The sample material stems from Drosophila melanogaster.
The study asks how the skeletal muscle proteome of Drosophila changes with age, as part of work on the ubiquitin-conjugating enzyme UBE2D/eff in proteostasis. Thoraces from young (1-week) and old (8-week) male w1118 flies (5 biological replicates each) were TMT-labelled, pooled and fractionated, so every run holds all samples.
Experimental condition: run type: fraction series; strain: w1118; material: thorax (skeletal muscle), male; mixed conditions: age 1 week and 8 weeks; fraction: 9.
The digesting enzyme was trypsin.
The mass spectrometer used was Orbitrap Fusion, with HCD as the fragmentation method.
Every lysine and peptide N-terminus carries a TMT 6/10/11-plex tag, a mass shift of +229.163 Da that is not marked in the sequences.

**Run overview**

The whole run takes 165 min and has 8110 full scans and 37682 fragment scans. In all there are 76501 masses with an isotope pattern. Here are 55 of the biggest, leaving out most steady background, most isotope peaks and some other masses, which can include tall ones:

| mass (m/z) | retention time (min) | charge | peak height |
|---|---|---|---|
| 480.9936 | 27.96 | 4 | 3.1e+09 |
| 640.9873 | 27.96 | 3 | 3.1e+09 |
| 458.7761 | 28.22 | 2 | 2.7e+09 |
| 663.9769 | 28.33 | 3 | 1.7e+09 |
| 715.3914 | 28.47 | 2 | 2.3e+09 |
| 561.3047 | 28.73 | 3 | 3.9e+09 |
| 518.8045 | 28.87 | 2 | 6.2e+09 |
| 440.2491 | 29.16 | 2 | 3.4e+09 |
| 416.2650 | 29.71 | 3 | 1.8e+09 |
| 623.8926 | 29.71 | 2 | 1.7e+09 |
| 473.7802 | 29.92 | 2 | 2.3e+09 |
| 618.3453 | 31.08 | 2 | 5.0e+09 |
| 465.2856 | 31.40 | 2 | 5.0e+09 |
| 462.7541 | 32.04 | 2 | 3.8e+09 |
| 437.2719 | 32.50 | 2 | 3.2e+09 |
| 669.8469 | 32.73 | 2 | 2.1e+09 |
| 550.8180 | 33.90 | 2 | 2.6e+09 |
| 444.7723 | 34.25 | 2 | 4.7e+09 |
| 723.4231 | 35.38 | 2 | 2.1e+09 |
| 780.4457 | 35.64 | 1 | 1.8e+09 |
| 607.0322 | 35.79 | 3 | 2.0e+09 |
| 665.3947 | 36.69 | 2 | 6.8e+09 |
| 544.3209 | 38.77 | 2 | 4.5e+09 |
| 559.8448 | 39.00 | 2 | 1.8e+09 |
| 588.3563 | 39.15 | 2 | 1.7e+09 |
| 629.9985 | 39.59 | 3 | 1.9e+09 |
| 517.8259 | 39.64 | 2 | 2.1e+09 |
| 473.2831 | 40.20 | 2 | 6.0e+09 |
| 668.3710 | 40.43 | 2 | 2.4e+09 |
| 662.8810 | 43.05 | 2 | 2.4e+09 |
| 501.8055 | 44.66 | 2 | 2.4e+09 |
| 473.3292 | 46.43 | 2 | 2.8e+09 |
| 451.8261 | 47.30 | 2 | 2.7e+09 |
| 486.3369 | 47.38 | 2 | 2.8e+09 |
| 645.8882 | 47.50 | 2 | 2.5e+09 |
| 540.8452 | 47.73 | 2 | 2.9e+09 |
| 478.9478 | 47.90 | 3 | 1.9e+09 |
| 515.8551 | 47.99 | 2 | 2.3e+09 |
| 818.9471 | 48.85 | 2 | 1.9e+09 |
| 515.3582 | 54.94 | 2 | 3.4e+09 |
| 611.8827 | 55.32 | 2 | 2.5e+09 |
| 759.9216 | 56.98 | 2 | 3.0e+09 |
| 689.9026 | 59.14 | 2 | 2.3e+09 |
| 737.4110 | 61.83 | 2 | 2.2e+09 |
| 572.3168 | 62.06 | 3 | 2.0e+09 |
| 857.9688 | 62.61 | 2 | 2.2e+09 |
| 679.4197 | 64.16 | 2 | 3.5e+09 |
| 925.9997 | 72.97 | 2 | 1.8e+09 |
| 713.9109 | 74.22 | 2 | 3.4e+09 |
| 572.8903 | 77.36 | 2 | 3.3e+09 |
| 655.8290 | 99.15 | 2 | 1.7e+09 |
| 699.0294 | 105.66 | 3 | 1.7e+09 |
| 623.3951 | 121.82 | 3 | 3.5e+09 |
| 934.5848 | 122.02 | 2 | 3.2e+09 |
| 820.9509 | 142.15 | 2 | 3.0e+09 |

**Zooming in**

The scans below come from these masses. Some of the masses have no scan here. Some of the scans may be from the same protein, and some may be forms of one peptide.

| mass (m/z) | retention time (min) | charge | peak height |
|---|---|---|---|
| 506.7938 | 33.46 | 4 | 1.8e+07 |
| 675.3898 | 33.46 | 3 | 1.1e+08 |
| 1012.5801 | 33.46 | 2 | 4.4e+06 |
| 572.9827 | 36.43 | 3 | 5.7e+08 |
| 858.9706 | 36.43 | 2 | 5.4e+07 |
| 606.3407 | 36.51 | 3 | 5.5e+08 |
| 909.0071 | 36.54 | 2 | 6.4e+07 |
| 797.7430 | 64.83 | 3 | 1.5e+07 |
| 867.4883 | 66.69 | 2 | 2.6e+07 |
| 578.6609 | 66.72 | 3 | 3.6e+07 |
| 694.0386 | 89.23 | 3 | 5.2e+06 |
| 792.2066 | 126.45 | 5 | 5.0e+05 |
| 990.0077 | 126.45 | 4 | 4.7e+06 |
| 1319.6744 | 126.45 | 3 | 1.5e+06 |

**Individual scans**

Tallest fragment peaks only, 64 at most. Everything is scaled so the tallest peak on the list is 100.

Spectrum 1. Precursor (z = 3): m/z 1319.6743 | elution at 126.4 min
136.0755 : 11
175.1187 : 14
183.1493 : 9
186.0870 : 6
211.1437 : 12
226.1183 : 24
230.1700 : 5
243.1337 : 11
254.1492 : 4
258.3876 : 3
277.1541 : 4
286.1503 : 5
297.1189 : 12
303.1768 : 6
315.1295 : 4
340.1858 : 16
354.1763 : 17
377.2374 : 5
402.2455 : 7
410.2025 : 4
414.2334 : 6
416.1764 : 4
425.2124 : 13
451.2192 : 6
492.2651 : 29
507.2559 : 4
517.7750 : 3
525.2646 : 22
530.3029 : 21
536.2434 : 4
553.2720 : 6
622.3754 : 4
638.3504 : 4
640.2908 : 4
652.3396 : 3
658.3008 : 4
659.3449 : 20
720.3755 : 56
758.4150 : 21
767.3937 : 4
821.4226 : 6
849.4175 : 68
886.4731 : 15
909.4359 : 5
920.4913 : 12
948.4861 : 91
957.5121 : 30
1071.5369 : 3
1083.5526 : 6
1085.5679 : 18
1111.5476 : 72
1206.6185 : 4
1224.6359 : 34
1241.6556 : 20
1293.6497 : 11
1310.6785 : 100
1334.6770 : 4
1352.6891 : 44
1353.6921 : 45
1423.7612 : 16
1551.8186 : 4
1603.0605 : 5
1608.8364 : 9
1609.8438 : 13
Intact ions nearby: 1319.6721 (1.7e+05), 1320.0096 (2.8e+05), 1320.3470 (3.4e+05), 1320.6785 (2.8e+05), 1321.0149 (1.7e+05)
Top hit: FDLDEVYLQPLEGQIETEGQLPQQAQVEQVQR, 99%
From: Titin (sls, Q9I7U4)
Fragment matches: [(136.0755, "imm Y"), (175.1187, "y1"), (183.1493, "PL-CO internal"), (186.0870, "GQ internal"), (211.1437, "PL internal"), (226.1183, "QP internal"), (230.1700, "whole tag"), (243.1337, "LE internal"), (277.1541, "YL internal"), (286.1503, "y2-NH3"), (297.1189, "EGQ-H2O internal"), (303.1768, "y2"), (315.1295, "EGQ internal"), (340.1858, "PLE internal"), (354.1763, "PQQ internal"), (377.2374, "b1"), (402.2455, "y3"), (416.1764, "TEGQ internal"), (425.2124, "PQQA internal"), (492.2651, "b2"), (525.2646, "PLEGQ internal"), (530.3029, "y4"), (553.2720, "PQQAQ internal"), (638.3504, "PLEGQI internal"), (652.3396, "PQQAQV internal"), (659.3449, "y5"), (720.3755, "b4"), (758.4150, "y6"), (821.4226, "a5"), (849.4175, "b5"), (886.4731, "y7"), (920.4913, "a6"), (948.4861, "b6"), (957.5121, "y8"), (1083.5526, "a7"), (1085.5679, "y9"), (1111.5476, "b7"), (1206.6185, "b8-H2O"), (1224.6359, "b8"), (1293.6497, "y11-NH3"), (1310.6785, "y11"), (1334.6770, "b9-H2O"), (1352.6891, "b9"), (1353.6921, "b9 M+1"), (1423.7612, "y12"), (1551.8186, "y13"), (1608.8364, "y14"), (1609.8438, "y14 M+1")]

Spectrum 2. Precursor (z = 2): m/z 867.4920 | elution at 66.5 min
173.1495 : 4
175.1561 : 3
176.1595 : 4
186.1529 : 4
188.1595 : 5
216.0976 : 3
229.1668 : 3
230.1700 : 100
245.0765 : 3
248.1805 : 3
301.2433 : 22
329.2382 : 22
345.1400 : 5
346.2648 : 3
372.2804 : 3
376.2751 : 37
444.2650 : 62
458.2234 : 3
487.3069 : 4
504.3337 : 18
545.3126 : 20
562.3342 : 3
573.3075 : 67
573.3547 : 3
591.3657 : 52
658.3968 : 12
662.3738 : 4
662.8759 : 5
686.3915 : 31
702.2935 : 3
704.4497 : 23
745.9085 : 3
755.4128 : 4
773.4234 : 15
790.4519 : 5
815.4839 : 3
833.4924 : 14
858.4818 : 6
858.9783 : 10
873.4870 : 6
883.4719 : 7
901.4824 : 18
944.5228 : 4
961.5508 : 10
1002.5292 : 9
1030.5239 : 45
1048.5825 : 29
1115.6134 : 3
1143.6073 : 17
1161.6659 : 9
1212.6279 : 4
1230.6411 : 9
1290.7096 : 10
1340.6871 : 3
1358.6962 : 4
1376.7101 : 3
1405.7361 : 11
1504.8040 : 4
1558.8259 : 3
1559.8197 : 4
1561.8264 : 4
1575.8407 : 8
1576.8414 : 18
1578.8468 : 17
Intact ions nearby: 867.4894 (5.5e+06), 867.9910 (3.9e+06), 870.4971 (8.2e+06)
Top hit: VDEISQEISQK, 99%
From: Titin (sls, Q9I7U4)
Fragment matches: [(216.0976, "SQ internal"), (230.1700, "whole tag"), (245.0765, "DE internal"), (301.2433, "a1"), (329.2382, "b1"), (345.1400, "SQE internal"), (376.2751, "y1"), (444.2650, "b2"), (458.2234, "EISQ internal"), (487.3069, "y2-NH3"), (504.3337, "y2"), (545.3126, "a3"), (573.3075, "b3"), (573.3547, "y3-H2O"), (591.3657, "y3"), (658.3968, "a4"), (686.3915, "b4"), (704.4497, "y4"), (755.4128, "b5-H2O"), (773.4234, "b5"), (815.4839, "y5-H2O"), (833.4924, "y5"), (858.4818, "precursor-H2O^2"), (858.9783, "precursor-NH3^2"), (873.4870, "a6"), (883.4719, "b6-H2O"), (901.4824, "b6"), (944.5228, "y6-NH3"), (961.5508, "y6"), (1002.5292, "a7"), (1030.5239, "b7"), (1048.5825, "y7"), (1115.6134, "a8"), (1143.6073, "b8"), (1161.6659, "y8"), (1212.6279, "b9-H2O"), (1230.6411, "b9"), (1290.7096, "y9"), (1340.6871, "b10-H2O"), (1358.6962, "b10"), (1405.7361, "y10")]

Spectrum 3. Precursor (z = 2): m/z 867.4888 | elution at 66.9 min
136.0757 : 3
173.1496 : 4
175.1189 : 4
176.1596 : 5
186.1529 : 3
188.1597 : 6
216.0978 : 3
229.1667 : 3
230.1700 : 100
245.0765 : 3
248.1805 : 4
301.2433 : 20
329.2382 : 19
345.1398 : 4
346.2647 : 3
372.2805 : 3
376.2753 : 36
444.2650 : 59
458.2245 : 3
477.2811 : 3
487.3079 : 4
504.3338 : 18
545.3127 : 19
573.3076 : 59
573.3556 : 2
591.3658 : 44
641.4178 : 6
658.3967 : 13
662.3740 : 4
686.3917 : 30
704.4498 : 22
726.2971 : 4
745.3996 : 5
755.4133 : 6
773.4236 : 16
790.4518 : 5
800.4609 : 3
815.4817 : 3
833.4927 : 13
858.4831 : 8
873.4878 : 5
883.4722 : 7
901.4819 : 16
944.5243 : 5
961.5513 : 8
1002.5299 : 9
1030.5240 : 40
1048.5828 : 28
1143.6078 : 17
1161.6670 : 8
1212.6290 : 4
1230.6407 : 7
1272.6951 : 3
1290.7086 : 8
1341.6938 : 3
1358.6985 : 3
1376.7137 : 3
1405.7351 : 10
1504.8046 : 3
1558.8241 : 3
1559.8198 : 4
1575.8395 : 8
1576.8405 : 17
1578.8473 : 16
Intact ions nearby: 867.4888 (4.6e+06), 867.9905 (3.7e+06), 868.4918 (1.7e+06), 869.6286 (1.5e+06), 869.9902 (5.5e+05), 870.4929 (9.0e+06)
Same precursor as scan 2 and at about the same time. The peaks in common include that scan's y3, y4, y5, y6, y7, y8, y9 and y10.
Top hit: VDEISQEISQK, 99%
From: Titin (sls, Q9I7U4)
Fragment matches: [(216.0978, "SQ internal"), (230.1700, "whole tag"), (245.0765, "DE internal"), (301.2433, "a1"), (329.2382, "b1"), (345.1398, "SQE internal"), (376.2753, "y1"), (444.2650, "b2"), (458.2245, "EISQ internal"), (487.3079, "y2-NH3"), (504.3338, "y2"), (545.3127, "a3"), (573.3076, "b3"), (573.3556, "y3-H2O"), (591.3658, "y3"), (658.3967, "a4"), (686.3917, "b4"), (704.4498, "y4"), (755.4133, "b5-H2O"), (773.4236, "b5"), (815.4817, "y5-H2O"), (833.4927, "y5"), (858.4831, "precursor-H2O^2"), (873.4878, "a6"), (883.4722, "b6-H2O"), (901.4819, "b6"), (944.5243, "y6-NH3"), (961.5513, "y6"), (1002.5299, "a7"), (1030.5240, "b7"), (1048.5828, "y7"), (1143.6078, "b8"), (1161.6670, "y8"), (1212.6290, "b9-H2O"), (1230.6407, "b9"), (1272.6951, "y9-H2O"), (1290.7086, "y9"), (1358.6985, "b10"), (1405.7351, "y10")]

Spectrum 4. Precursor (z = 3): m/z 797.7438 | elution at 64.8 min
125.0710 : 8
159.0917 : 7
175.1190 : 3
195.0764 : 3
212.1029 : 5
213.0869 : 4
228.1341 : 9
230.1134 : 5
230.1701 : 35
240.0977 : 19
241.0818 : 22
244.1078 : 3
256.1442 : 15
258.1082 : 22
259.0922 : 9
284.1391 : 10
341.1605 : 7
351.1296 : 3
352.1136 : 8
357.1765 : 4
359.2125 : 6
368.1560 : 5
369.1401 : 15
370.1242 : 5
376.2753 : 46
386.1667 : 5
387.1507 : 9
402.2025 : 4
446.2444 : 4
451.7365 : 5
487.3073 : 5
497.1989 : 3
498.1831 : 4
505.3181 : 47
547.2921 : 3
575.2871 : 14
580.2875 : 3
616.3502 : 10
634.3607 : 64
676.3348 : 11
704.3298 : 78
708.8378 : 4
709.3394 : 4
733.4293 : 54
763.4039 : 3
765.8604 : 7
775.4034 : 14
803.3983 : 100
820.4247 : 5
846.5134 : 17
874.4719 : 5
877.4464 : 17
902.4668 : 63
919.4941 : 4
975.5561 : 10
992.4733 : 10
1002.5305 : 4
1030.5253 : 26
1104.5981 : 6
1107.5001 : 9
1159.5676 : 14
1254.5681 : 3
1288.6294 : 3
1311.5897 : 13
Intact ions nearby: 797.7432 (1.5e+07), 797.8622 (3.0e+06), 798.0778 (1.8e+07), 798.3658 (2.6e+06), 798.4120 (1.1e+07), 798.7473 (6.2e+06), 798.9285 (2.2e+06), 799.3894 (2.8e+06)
Top hit: ESEEVVQEQEEIVEEK, 99%
From: Titin (sls, Q9I7U4)
Fragment matches: [(228.1341, "VQ internal"), (230.1134, "QE-CO internal"), (230.1701, "whole tag"), (240.0977, "QE-H2O internal"), (241.0818, "EE-H2O internal"), (258.1082, "QE internal"), (259.0922, "EE internal"), (357.1765, "VQE internal"), (359.2125, "b1"), (368.1560, "QEQ-H2O internal"), (369.1401, "EQE-H2O internal"), (376.2753, "y1"), (386.1667, "QEQ internal"), (387.1507, "EQE internal"), (446.2444, "b2"), (487.3073, "y2-H2O"), (505.3181, "y2"), (547.2921, "a3"), (575.2871, "b3"), (616.3502, "y3-H2O"), (634.3607, "y3"), (676.3348, "a4"), (704.3298, "b4"), (733.4293, "y4"), (775.4034, "a5"), (803.3983, "b5"), (846.5134, "y5"), (874.4719, "a6"), (902.4668, "b6"), (975.5561, "y6"), (1002.5305, "a7"), (1030.5253, "b7"), (1104.5981, "y7"), (1159.5676, "b8")]

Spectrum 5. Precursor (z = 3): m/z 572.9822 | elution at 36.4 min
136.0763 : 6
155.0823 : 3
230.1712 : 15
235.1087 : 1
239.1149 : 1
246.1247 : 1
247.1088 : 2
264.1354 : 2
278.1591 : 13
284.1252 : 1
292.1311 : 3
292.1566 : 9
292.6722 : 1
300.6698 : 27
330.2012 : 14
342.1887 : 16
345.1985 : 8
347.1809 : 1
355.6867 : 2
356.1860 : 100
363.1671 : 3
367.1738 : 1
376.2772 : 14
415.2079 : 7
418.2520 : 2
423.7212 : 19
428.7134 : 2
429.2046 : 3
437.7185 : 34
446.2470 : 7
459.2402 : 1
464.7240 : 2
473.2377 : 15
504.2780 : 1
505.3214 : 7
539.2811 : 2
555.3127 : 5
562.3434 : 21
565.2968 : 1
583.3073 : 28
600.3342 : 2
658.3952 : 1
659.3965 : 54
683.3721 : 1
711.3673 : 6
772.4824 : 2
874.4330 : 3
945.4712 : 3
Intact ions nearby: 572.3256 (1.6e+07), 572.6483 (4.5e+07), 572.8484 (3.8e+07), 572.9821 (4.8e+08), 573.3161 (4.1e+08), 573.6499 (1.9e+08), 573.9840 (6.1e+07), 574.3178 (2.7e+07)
Top hit: DTHQYAIPGEK, 99%
From: Titin (sls, Q9I7U4)
Fragment matches: [(136.0763, "imm Y"), (155.0823, "PG internal"), (230.1712, "whole tag"), (235.1087, "YA internal"), (239.1149, "TH internal"), (264.1354, "QY-CO internal"), (284.1252, "PGE internal"), (292.1311, "QY internal"), (292.1566, "b3^2"), (330.2012, "y4^2"), (345.1985, "b1"), (347.1809, "b4-H2O^2"), (356.1860, "b4^2"), (363.1671, "QYA internal"), (367.1738, "THQ internal"), (376.2772, "y1"), (418.2520, "a2"), (428.7134, "b5-H2O^2"), (429.2046, "b5-NH3^2"), (437.7185, "b5^2"), (446.2470, "b2"), (464.7240, "b6-NH3^2"), (473.2377, "b6^2"), (505.3214, "y2"), (555.3127, "a3"), (562.3434, "y3"), (565.2968, "b3-H2O"), (583.3073, "b3"), (659.3965, "y4"), (683.3721, "a4"), (711.3673, "b4"), (772.4824, "y5"), (874.4330, "b5"), (945.4712, "b6")]

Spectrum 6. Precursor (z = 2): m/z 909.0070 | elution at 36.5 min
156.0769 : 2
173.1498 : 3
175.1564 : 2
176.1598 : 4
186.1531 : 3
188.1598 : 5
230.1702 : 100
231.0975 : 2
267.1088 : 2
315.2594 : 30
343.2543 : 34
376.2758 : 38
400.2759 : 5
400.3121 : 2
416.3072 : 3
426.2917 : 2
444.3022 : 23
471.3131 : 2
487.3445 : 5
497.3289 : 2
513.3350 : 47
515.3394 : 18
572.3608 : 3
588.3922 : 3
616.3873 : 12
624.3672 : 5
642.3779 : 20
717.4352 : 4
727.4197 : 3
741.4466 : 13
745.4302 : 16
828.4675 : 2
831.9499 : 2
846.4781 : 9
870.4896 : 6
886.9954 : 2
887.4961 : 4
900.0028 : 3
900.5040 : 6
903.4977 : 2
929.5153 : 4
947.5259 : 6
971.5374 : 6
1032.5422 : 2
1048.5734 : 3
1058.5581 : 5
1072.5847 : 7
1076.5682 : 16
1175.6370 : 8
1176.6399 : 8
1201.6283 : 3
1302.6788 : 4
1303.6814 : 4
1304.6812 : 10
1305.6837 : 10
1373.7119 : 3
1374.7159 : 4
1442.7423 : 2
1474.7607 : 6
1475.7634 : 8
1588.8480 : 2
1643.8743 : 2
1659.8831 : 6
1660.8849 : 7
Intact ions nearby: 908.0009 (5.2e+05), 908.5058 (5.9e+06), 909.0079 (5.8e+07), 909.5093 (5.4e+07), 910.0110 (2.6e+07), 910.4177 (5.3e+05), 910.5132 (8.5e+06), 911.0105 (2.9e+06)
Top hit: ITATETTEVEHK, 99%
From: Titin (sls, Q9I7U4)
Fragment matches: [(230.1702, "whole tag"), (231.0975, "TE internal"), (267.1088, "EH internal"), (315.2594, "a1"), (343.2543, "b1"), (376.2758, "y1"), (416.3072, "a2"), (426.2917, "b2-H2O"), (444.3022, "b2"), (487.3445, "a3"), (497.3289, "b3-H2O"), (513.3350, "y2"), (515.3394, "b3"), (588.3922, "a4"), (616.3873, "b4"), (624.3672, "y3-H2O"), (642.3779, "y3"), (717.4352, "a5"), (727.4197, "b5-H2O"), (741.4466, "y4"), (745.4302, "b5"), (828.4675, "b6-H2O"), (846.4781, "b6"), (870.4896, "y5"), (900.0028, "precursor-H2O^2"), (900.5040, "precursor-H2O^2 M+1"), (929.5153, "b7-H2O"), (947.5259, "b7"), (971.5374, "y6"), (1048.5734, "a8"), (1058.5581, "b8-H2O"), (1072.5847, "y7"), (1076.5682, "b8"), (1175.6370, "b9"), (1176.6399, "b9 M+1"), (1201.6283, "y8"), (1302.6788, "y9"), (1303.6814, "y9 M+1"), (1304.6812, "b10"), (1305.6837, "b10 M+1"), (1373.7119, "y10"), (1374.7159, "y10 M+1"), (1474.7607, "y11"), (1475.7634, "y11 M+1")]

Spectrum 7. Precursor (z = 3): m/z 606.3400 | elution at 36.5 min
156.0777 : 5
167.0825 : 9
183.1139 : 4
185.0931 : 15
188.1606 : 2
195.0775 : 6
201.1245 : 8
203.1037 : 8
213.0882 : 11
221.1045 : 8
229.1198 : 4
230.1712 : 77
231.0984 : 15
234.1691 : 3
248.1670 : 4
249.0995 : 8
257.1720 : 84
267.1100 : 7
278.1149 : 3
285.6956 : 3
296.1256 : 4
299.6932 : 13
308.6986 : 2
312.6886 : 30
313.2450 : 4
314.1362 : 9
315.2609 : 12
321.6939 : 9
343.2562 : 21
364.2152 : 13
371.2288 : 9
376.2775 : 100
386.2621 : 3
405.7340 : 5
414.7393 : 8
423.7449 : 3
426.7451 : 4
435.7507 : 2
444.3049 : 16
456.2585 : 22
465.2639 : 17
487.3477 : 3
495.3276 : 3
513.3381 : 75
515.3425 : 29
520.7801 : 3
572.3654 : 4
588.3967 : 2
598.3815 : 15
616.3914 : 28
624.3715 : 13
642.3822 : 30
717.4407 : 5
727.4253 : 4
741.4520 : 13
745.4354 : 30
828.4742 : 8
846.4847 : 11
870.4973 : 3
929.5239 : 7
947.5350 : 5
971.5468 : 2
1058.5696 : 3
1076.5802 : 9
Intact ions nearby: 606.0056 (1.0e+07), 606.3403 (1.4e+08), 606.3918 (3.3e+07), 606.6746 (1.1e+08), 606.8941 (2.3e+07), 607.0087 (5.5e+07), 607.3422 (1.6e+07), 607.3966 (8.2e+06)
Same neutral mass as scan 6, at another charge and at about the same time. Recurring here: scan 6's b7, b8, y1, y2, y3, y4, y5 and y6.
Top hit: ITATETTEVEHK, 99%
From: Titin (sls, Q9I7U4)
Fragment matches: [(185.0931, "TT-H2O internal"), (201.1245, "EV-CO internal"), (203.1037, "TT internal"), (213.0882, "TE-H2O internal"), (229.1198, "EV internal"), (230.1712, "whole tag"), (231.0984, "TE internal"), (249.0995, "EH-H2O internal"), (257.1720, "y2^2"), (267.1100, "EH internal"), (312.6886, "y3-H2O^2"), (315.2609, "a1"), (321.6939, "y3^2"), (343.2562, "b1"), (371.2288, "y4^2"), (376.2775, "y1"), (426.7451, "y5-H2O^2"), (435.7507, "y5^2"), (444.3049, "b2"), (487.3477, "a3"), (495.3276, "y2-H2O"), (513.3381, "y2"), (515.3425, "b3"), (588.3967, "a4"), (598.3815, "b4-H2O"), (616.3914, "b4"), (624.3715, "y3-H2O"), (642.3822, "y3"), (717.4407, "a5"), (727.4253, "b5-H2O"), (741.4520, "y4"), (745.4354, "b5"), (828.4742, "b6-H2O"), (846.4847, "b6"), (870.4973, "y5"), (929.5239, "b7-H2O"), (947.5350, "b7"), (971.5468, "y6"), (1058.5696, "b8-H2O"), (1076.5802, "b8")]

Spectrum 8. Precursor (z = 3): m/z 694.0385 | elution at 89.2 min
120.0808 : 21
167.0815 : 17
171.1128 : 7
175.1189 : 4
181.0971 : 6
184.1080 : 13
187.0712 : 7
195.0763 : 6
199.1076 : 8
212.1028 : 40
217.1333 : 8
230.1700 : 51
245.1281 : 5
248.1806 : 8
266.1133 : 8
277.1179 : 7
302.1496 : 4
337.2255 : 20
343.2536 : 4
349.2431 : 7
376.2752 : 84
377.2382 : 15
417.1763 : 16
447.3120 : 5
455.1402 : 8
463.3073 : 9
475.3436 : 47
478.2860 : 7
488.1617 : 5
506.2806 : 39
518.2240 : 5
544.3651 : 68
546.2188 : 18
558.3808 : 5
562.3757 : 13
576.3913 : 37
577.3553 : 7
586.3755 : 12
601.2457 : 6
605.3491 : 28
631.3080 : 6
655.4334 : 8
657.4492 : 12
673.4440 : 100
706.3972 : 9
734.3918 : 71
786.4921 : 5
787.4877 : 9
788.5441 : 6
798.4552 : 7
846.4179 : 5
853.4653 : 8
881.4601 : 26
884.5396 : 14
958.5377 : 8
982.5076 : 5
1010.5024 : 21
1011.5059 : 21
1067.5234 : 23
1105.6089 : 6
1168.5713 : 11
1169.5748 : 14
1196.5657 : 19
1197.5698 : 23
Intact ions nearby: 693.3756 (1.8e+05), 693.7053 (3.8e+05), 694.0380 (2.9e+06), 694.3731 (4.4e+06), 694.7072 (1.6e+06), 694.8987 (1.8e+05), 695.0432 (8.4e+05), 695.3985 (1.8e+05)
Top hit: FEVEFEGEPNPTVK, 99%
From: Titin (sls, Q9I7U4)
Fragment matches: [(120.0808, "imm F"), (171.1128, "PT-CO internal"), (181.0971, "PT-H2O internal"), (184.1080, "PN-CO internal"), (187.0712, "EG internal"), (199.1076, "PT internal"), (212.1028, "PN internal"), (230.1700, "whole tag"), (277.1179, "EF internal"), (337.2255, "y4^2"), (349.2431, "a1"), (376.2752, "y1"), (377.2382, "b1"), (475.3436, "y2"), (478.2860, "a2"), (506.2806, "b2"), (558.3808, "y3-H2O"), (576.3913, "y3"), (577.3553, "a3"), (605.3491, "b3"), (655.4334, "y4-H2O"), (673.4440, "y4"), (706.3972, "a4"), (734.3918, "b4"), (787.4877, "y5"), (853.4653, "a5"), (881.4601, "b5"), (884.5396, "y6"), (982.5076, "a6"), (1010.5024, "b6"), (1011.5059, "b6 M+1"), (1067.5234, "b7"), (1168.5713, "a8"), (1169.5748, "a8 M+1"), (1196.5657, "b8"), (1197.5698, "b8 M+1")]

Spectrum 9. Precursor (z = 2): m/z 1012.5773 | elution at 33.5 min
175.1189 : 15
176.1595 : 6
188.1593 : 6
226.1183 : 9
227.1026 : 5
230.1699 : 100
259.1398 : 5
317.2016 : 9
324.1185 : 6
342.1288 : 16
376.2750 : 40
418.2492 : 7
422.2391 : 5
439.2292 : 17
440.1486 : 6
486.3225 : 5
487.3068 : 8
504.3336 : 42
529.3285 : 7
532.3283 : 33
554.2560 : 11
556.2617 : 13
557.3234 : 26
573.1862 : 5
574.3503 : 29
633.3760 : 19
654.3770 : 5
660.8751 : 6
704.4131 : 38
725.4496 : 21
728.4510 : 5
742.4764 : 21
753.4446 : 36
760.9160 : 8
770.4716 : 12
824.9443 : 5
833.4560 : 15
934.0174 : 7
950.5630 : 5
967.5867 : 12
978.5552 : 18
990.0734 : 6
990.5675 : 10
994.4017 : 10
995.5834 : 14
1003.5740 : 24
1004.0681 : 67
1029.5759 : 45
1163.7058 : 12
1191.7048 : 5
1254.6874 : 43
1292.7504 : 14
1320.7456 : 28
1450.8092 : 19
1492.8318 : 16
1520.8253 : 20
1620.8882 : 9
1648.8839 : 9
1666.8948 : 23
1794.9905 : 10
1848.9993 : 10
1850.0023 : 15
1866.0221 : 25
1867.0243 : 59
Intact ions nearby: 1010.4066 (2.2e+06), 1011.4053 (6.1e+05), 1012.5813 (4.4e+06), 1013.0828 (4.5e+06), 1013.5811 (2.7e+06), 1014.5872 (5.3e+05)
Top hit: STRPVPQPVEAEQK, 99%
From: Titin (sls, Q9I7U4)
Fragment matches: [(226.1183, "PQ internal"), (230.1699, "whole tag"), (317.2016, "b1"), (376.2750, "y1"), (418.2492, "b2"), (422.2391, "PVPQ internal"), (486.3225, "y2-H2O"), (487.3068, "y2-NH3"), (504.3336, "y2"), (557.3234, "b3-NH3"), (574.3503, "b3"), (633.3760, "y3"), (654.3770, "b4-NH3"), (660.8751, "b10^2"), (704.4131, "y4"), (742.4764, "a5"), (753.4446, "b5-NH3"), (760.9160, "b12^2"), (770.4716, "b5"), (824.9443, "b13^2"), (833.4560, "y5"), (967.5867, "a7"), (978.5552, "b7-NH3"), (995.5834, "b7"), (1003.5740, "precursor-H2O^2"), (1004.0681, "precursor-NH3^2"), (1029.5759, "y7"), (1163.7058, "a9"), (1191.7048, "b9"), (1254.6874, "y9"), (1292.7504, "a10"), (1320.7456, "b10"), (1450.8092, "y11"), (1492.8318, "a12"), (1520.8253, "b12"), (1620.8882, "a13"), (1648.8839, "b13")]

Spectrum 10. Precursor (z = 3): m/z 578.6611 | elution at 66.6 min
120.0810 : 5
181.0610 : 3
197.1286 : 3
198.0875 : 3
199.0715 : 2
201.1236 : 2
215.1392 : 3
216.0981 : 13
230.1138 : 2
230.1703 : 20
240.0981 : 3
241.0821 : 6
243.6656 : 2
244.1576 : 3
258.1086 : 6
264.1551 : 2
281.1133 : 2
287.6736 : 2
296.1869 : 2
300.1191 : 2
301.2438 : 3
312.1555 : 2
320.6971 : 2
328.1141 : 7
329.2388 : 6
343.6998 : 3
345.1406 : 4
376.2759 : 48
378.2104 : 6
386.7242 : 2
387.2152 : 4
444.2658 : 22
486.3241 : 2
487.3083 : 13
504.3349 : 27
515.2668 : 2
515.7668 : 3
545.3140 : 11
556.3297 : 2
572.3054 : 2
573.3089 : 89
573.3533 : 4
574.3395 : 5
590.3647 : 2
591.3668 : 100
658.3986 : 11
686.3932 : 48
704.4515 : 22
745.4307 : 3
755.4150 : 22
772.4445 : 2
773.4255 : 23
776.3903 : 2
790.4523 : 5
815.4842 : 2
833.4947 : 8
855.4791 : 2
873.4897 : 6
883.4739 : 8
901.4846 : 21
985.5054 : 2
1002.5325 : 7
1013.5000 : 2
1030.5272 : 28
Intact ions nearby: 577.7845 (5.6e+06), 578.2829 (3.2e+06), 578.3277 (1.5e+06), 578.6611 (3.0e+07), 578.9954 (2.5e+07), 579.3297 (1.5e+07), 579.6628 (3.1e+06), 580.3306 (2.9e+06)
The same neutral mass as scan 3, at another charge and at about the same time. The peaks in common include scan 3's b5, b6, b7, y1, y2, y3, y4 and y5.
Top hit: VDEISQEISQK, 99%
From: Titin (sls, Q9I7U4)
Fragment matches: [(198.0875, "SQ-H2O internal"), (201.1236, "IS internal"), (216.0981, "SQ internal"), (230.1138, "QE-CO internal"), (230.1703, "whole tag"), (240.0981, "QE-H2O internal"), (244.1576, "y2-NH3^2"), (258.1086, "QE internal"), (287.6736, "y3-NH3^2"), (296.1869, "y3^2"), (301.2438, "a1"), (329.2388, "b1"), (345.1406, "SQE internal"), (376.2759, "y1"), (444.2658, "b2"), (486.3241, "y2-H2O"), (487.3083, "y2-NH3"), (504.3349, "y2"), (545.3140, "a3"), (573.3089, "b3"), (573.3533, "y3-H2O"), (574.3395, "y3-NH3"), (591.3668, "y3"), (658.3986, "a4"), (686.3932, "b4"), (704.4515, "y4"), (745.4307, "a5"), (755.4150, "b5-H2O"), (773.4255, "b5"), (815.4842, "y5-H2O"), (833.4947, "y5"), (873.4897, "a6"), (883.4739, "b6-H2O"), (901.4846, "b6"), (1002.5325, "a7"), (1013.5000, "b7-NH3"), (1030.5272, "b7")]

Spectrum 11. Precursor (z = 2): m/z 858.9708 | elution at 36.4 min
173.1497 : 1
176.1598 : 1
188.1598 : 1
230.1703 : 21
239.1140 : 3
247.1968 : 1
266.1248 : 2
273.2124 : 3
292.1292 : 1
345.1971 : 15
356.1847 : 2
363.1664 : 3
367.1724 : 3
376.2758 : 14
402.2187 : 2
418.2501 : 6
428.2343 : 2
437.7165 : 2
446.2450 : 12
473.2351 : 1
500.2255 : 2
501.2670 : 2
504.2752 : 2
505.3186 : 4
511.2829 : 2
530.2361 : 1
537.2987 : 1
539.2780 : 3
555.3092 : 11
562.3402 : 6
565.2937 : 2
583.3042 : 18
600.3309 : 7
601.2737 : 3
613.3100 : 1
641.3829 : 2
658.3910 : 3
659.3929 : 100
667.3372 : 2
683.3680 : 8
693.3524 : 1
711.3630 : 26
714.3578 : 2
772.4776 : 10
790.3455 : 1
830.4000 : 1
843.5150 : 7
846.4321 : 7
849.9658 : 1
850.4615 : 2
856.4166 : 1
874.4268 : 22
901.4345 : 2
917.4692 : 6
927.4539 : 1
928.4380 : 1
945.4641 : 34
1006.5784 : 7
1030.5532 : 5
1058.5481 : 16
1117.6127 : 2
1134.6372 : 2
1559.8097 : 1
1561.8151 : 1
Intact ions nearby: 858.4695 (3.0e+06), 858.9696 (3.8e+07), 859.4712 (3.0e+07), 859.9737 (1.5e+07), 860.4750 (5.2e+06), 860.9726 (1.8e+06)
Same neutral mass as scan 5, in a different charge state and at about the same time. The peaks in common include scan 5's b5^2, b6, b6^2, y1, y2, y3, y4 and y5.
Top hit: DTHQYAIPGEK, 99%
From: Titin (sls, Q9I7U4)
Fragment matches: [(230.1703, "whole tag"), (239.1140, "TH internal"), (266.1248, "HQ internal"), (292.1292, "QY internal"), (345.1971, "b1"), (363.1664, "QYA internal"), (367.1724, "THQ internal"), (376.2758, "y1"), (418.2501, "a2"), (428.2343, "b2-H2O"), (437.7165, "b5^2"), (446.2450, "b2"), (473.2351, "b6^2"), (500.2255, "HQYA internal"), (505.3186, "y2"), (530.2361, "THQY internal"), (555.3092, "a3"), (562.3402, "y3"), (565.2937, "b3-H2O"), (583.3042, "b3"), (641.3829, "y4-H2O"), (659.3929, "y4"), (683.3680, "a4"), (693.3524, "b4-H2O"), (711.3630, "b4"), (772.4776, "y5"), (843.5150, "y6"), (846.4321, "a5"), (849.9658, "precursor-H2O^2"), (850.4615, "precursor-NH3^2"), (856.4166, "b5-H2O"), (874.4268, "b5"), (917.4692, "a6"), (927.4539, "b6-H2O"), (928.4380, "b6-NH3"), (945.4641, "b6"), (1006.5784, "y7"), (1030.5532, "a7"), (1058.5481, "b7"), (1117.6127, "y8-NH3"), (1134.6372, "y8")]

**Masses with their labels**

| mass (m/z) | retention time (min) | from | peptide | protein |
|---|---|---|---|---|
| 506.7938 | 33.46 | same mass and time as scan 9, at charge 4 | STRPVPQPVEAEQK | sls |
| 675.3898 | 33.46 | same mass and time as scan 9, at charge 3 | STRPVPQPVEAEQK | sls |
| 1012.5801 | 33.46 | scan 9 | STRPVPQPVEAEQK | sls |
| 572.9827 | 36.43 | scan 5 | DTHQYAIPGEK | sls |
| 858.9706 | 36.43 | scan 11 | DTHQYAIPGEK | sls |
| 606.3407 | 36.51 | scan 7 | ITATETTEVEHK | sls |
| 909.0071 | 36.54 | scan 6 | ITATETTEVEHK | sls |
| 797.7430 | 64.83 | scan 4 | ESEEVVQEQEEIVEEK | sls |
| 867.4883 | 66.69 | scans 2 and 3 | VDEISQEISQK | sls |
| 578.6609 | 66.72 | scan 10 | VDEISQEISQK | sls |
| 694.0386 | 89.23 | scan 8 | FEVEFEGEPNPTVK | sls |
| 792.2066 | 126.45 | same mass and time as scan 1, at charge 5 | FDLDEVYLQPLEGQIETEGQLPQQAQVEQVQR | sls |
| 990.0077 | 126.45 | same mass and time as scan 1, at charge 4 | FDLDEVYLQPLEGQIETEGQLPQQAQVEQVQR | sls |
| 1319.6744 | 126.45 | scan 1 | FDLDEVYLQPLEGQIETEGQLPQQAQVEQVQR | sls |

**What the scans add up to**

- Scans 1, 2, 3, 4, 5, 6, 7, 8, 9, 10 and 11: 7 peptides of Titin (sls, Q9I7U4). These scans cover residues 4285-4295, 4365-4376, 4413-4426, 4985-5016, 5453-5466, 5742-5757 and 6410-6420 of its 18141 residues.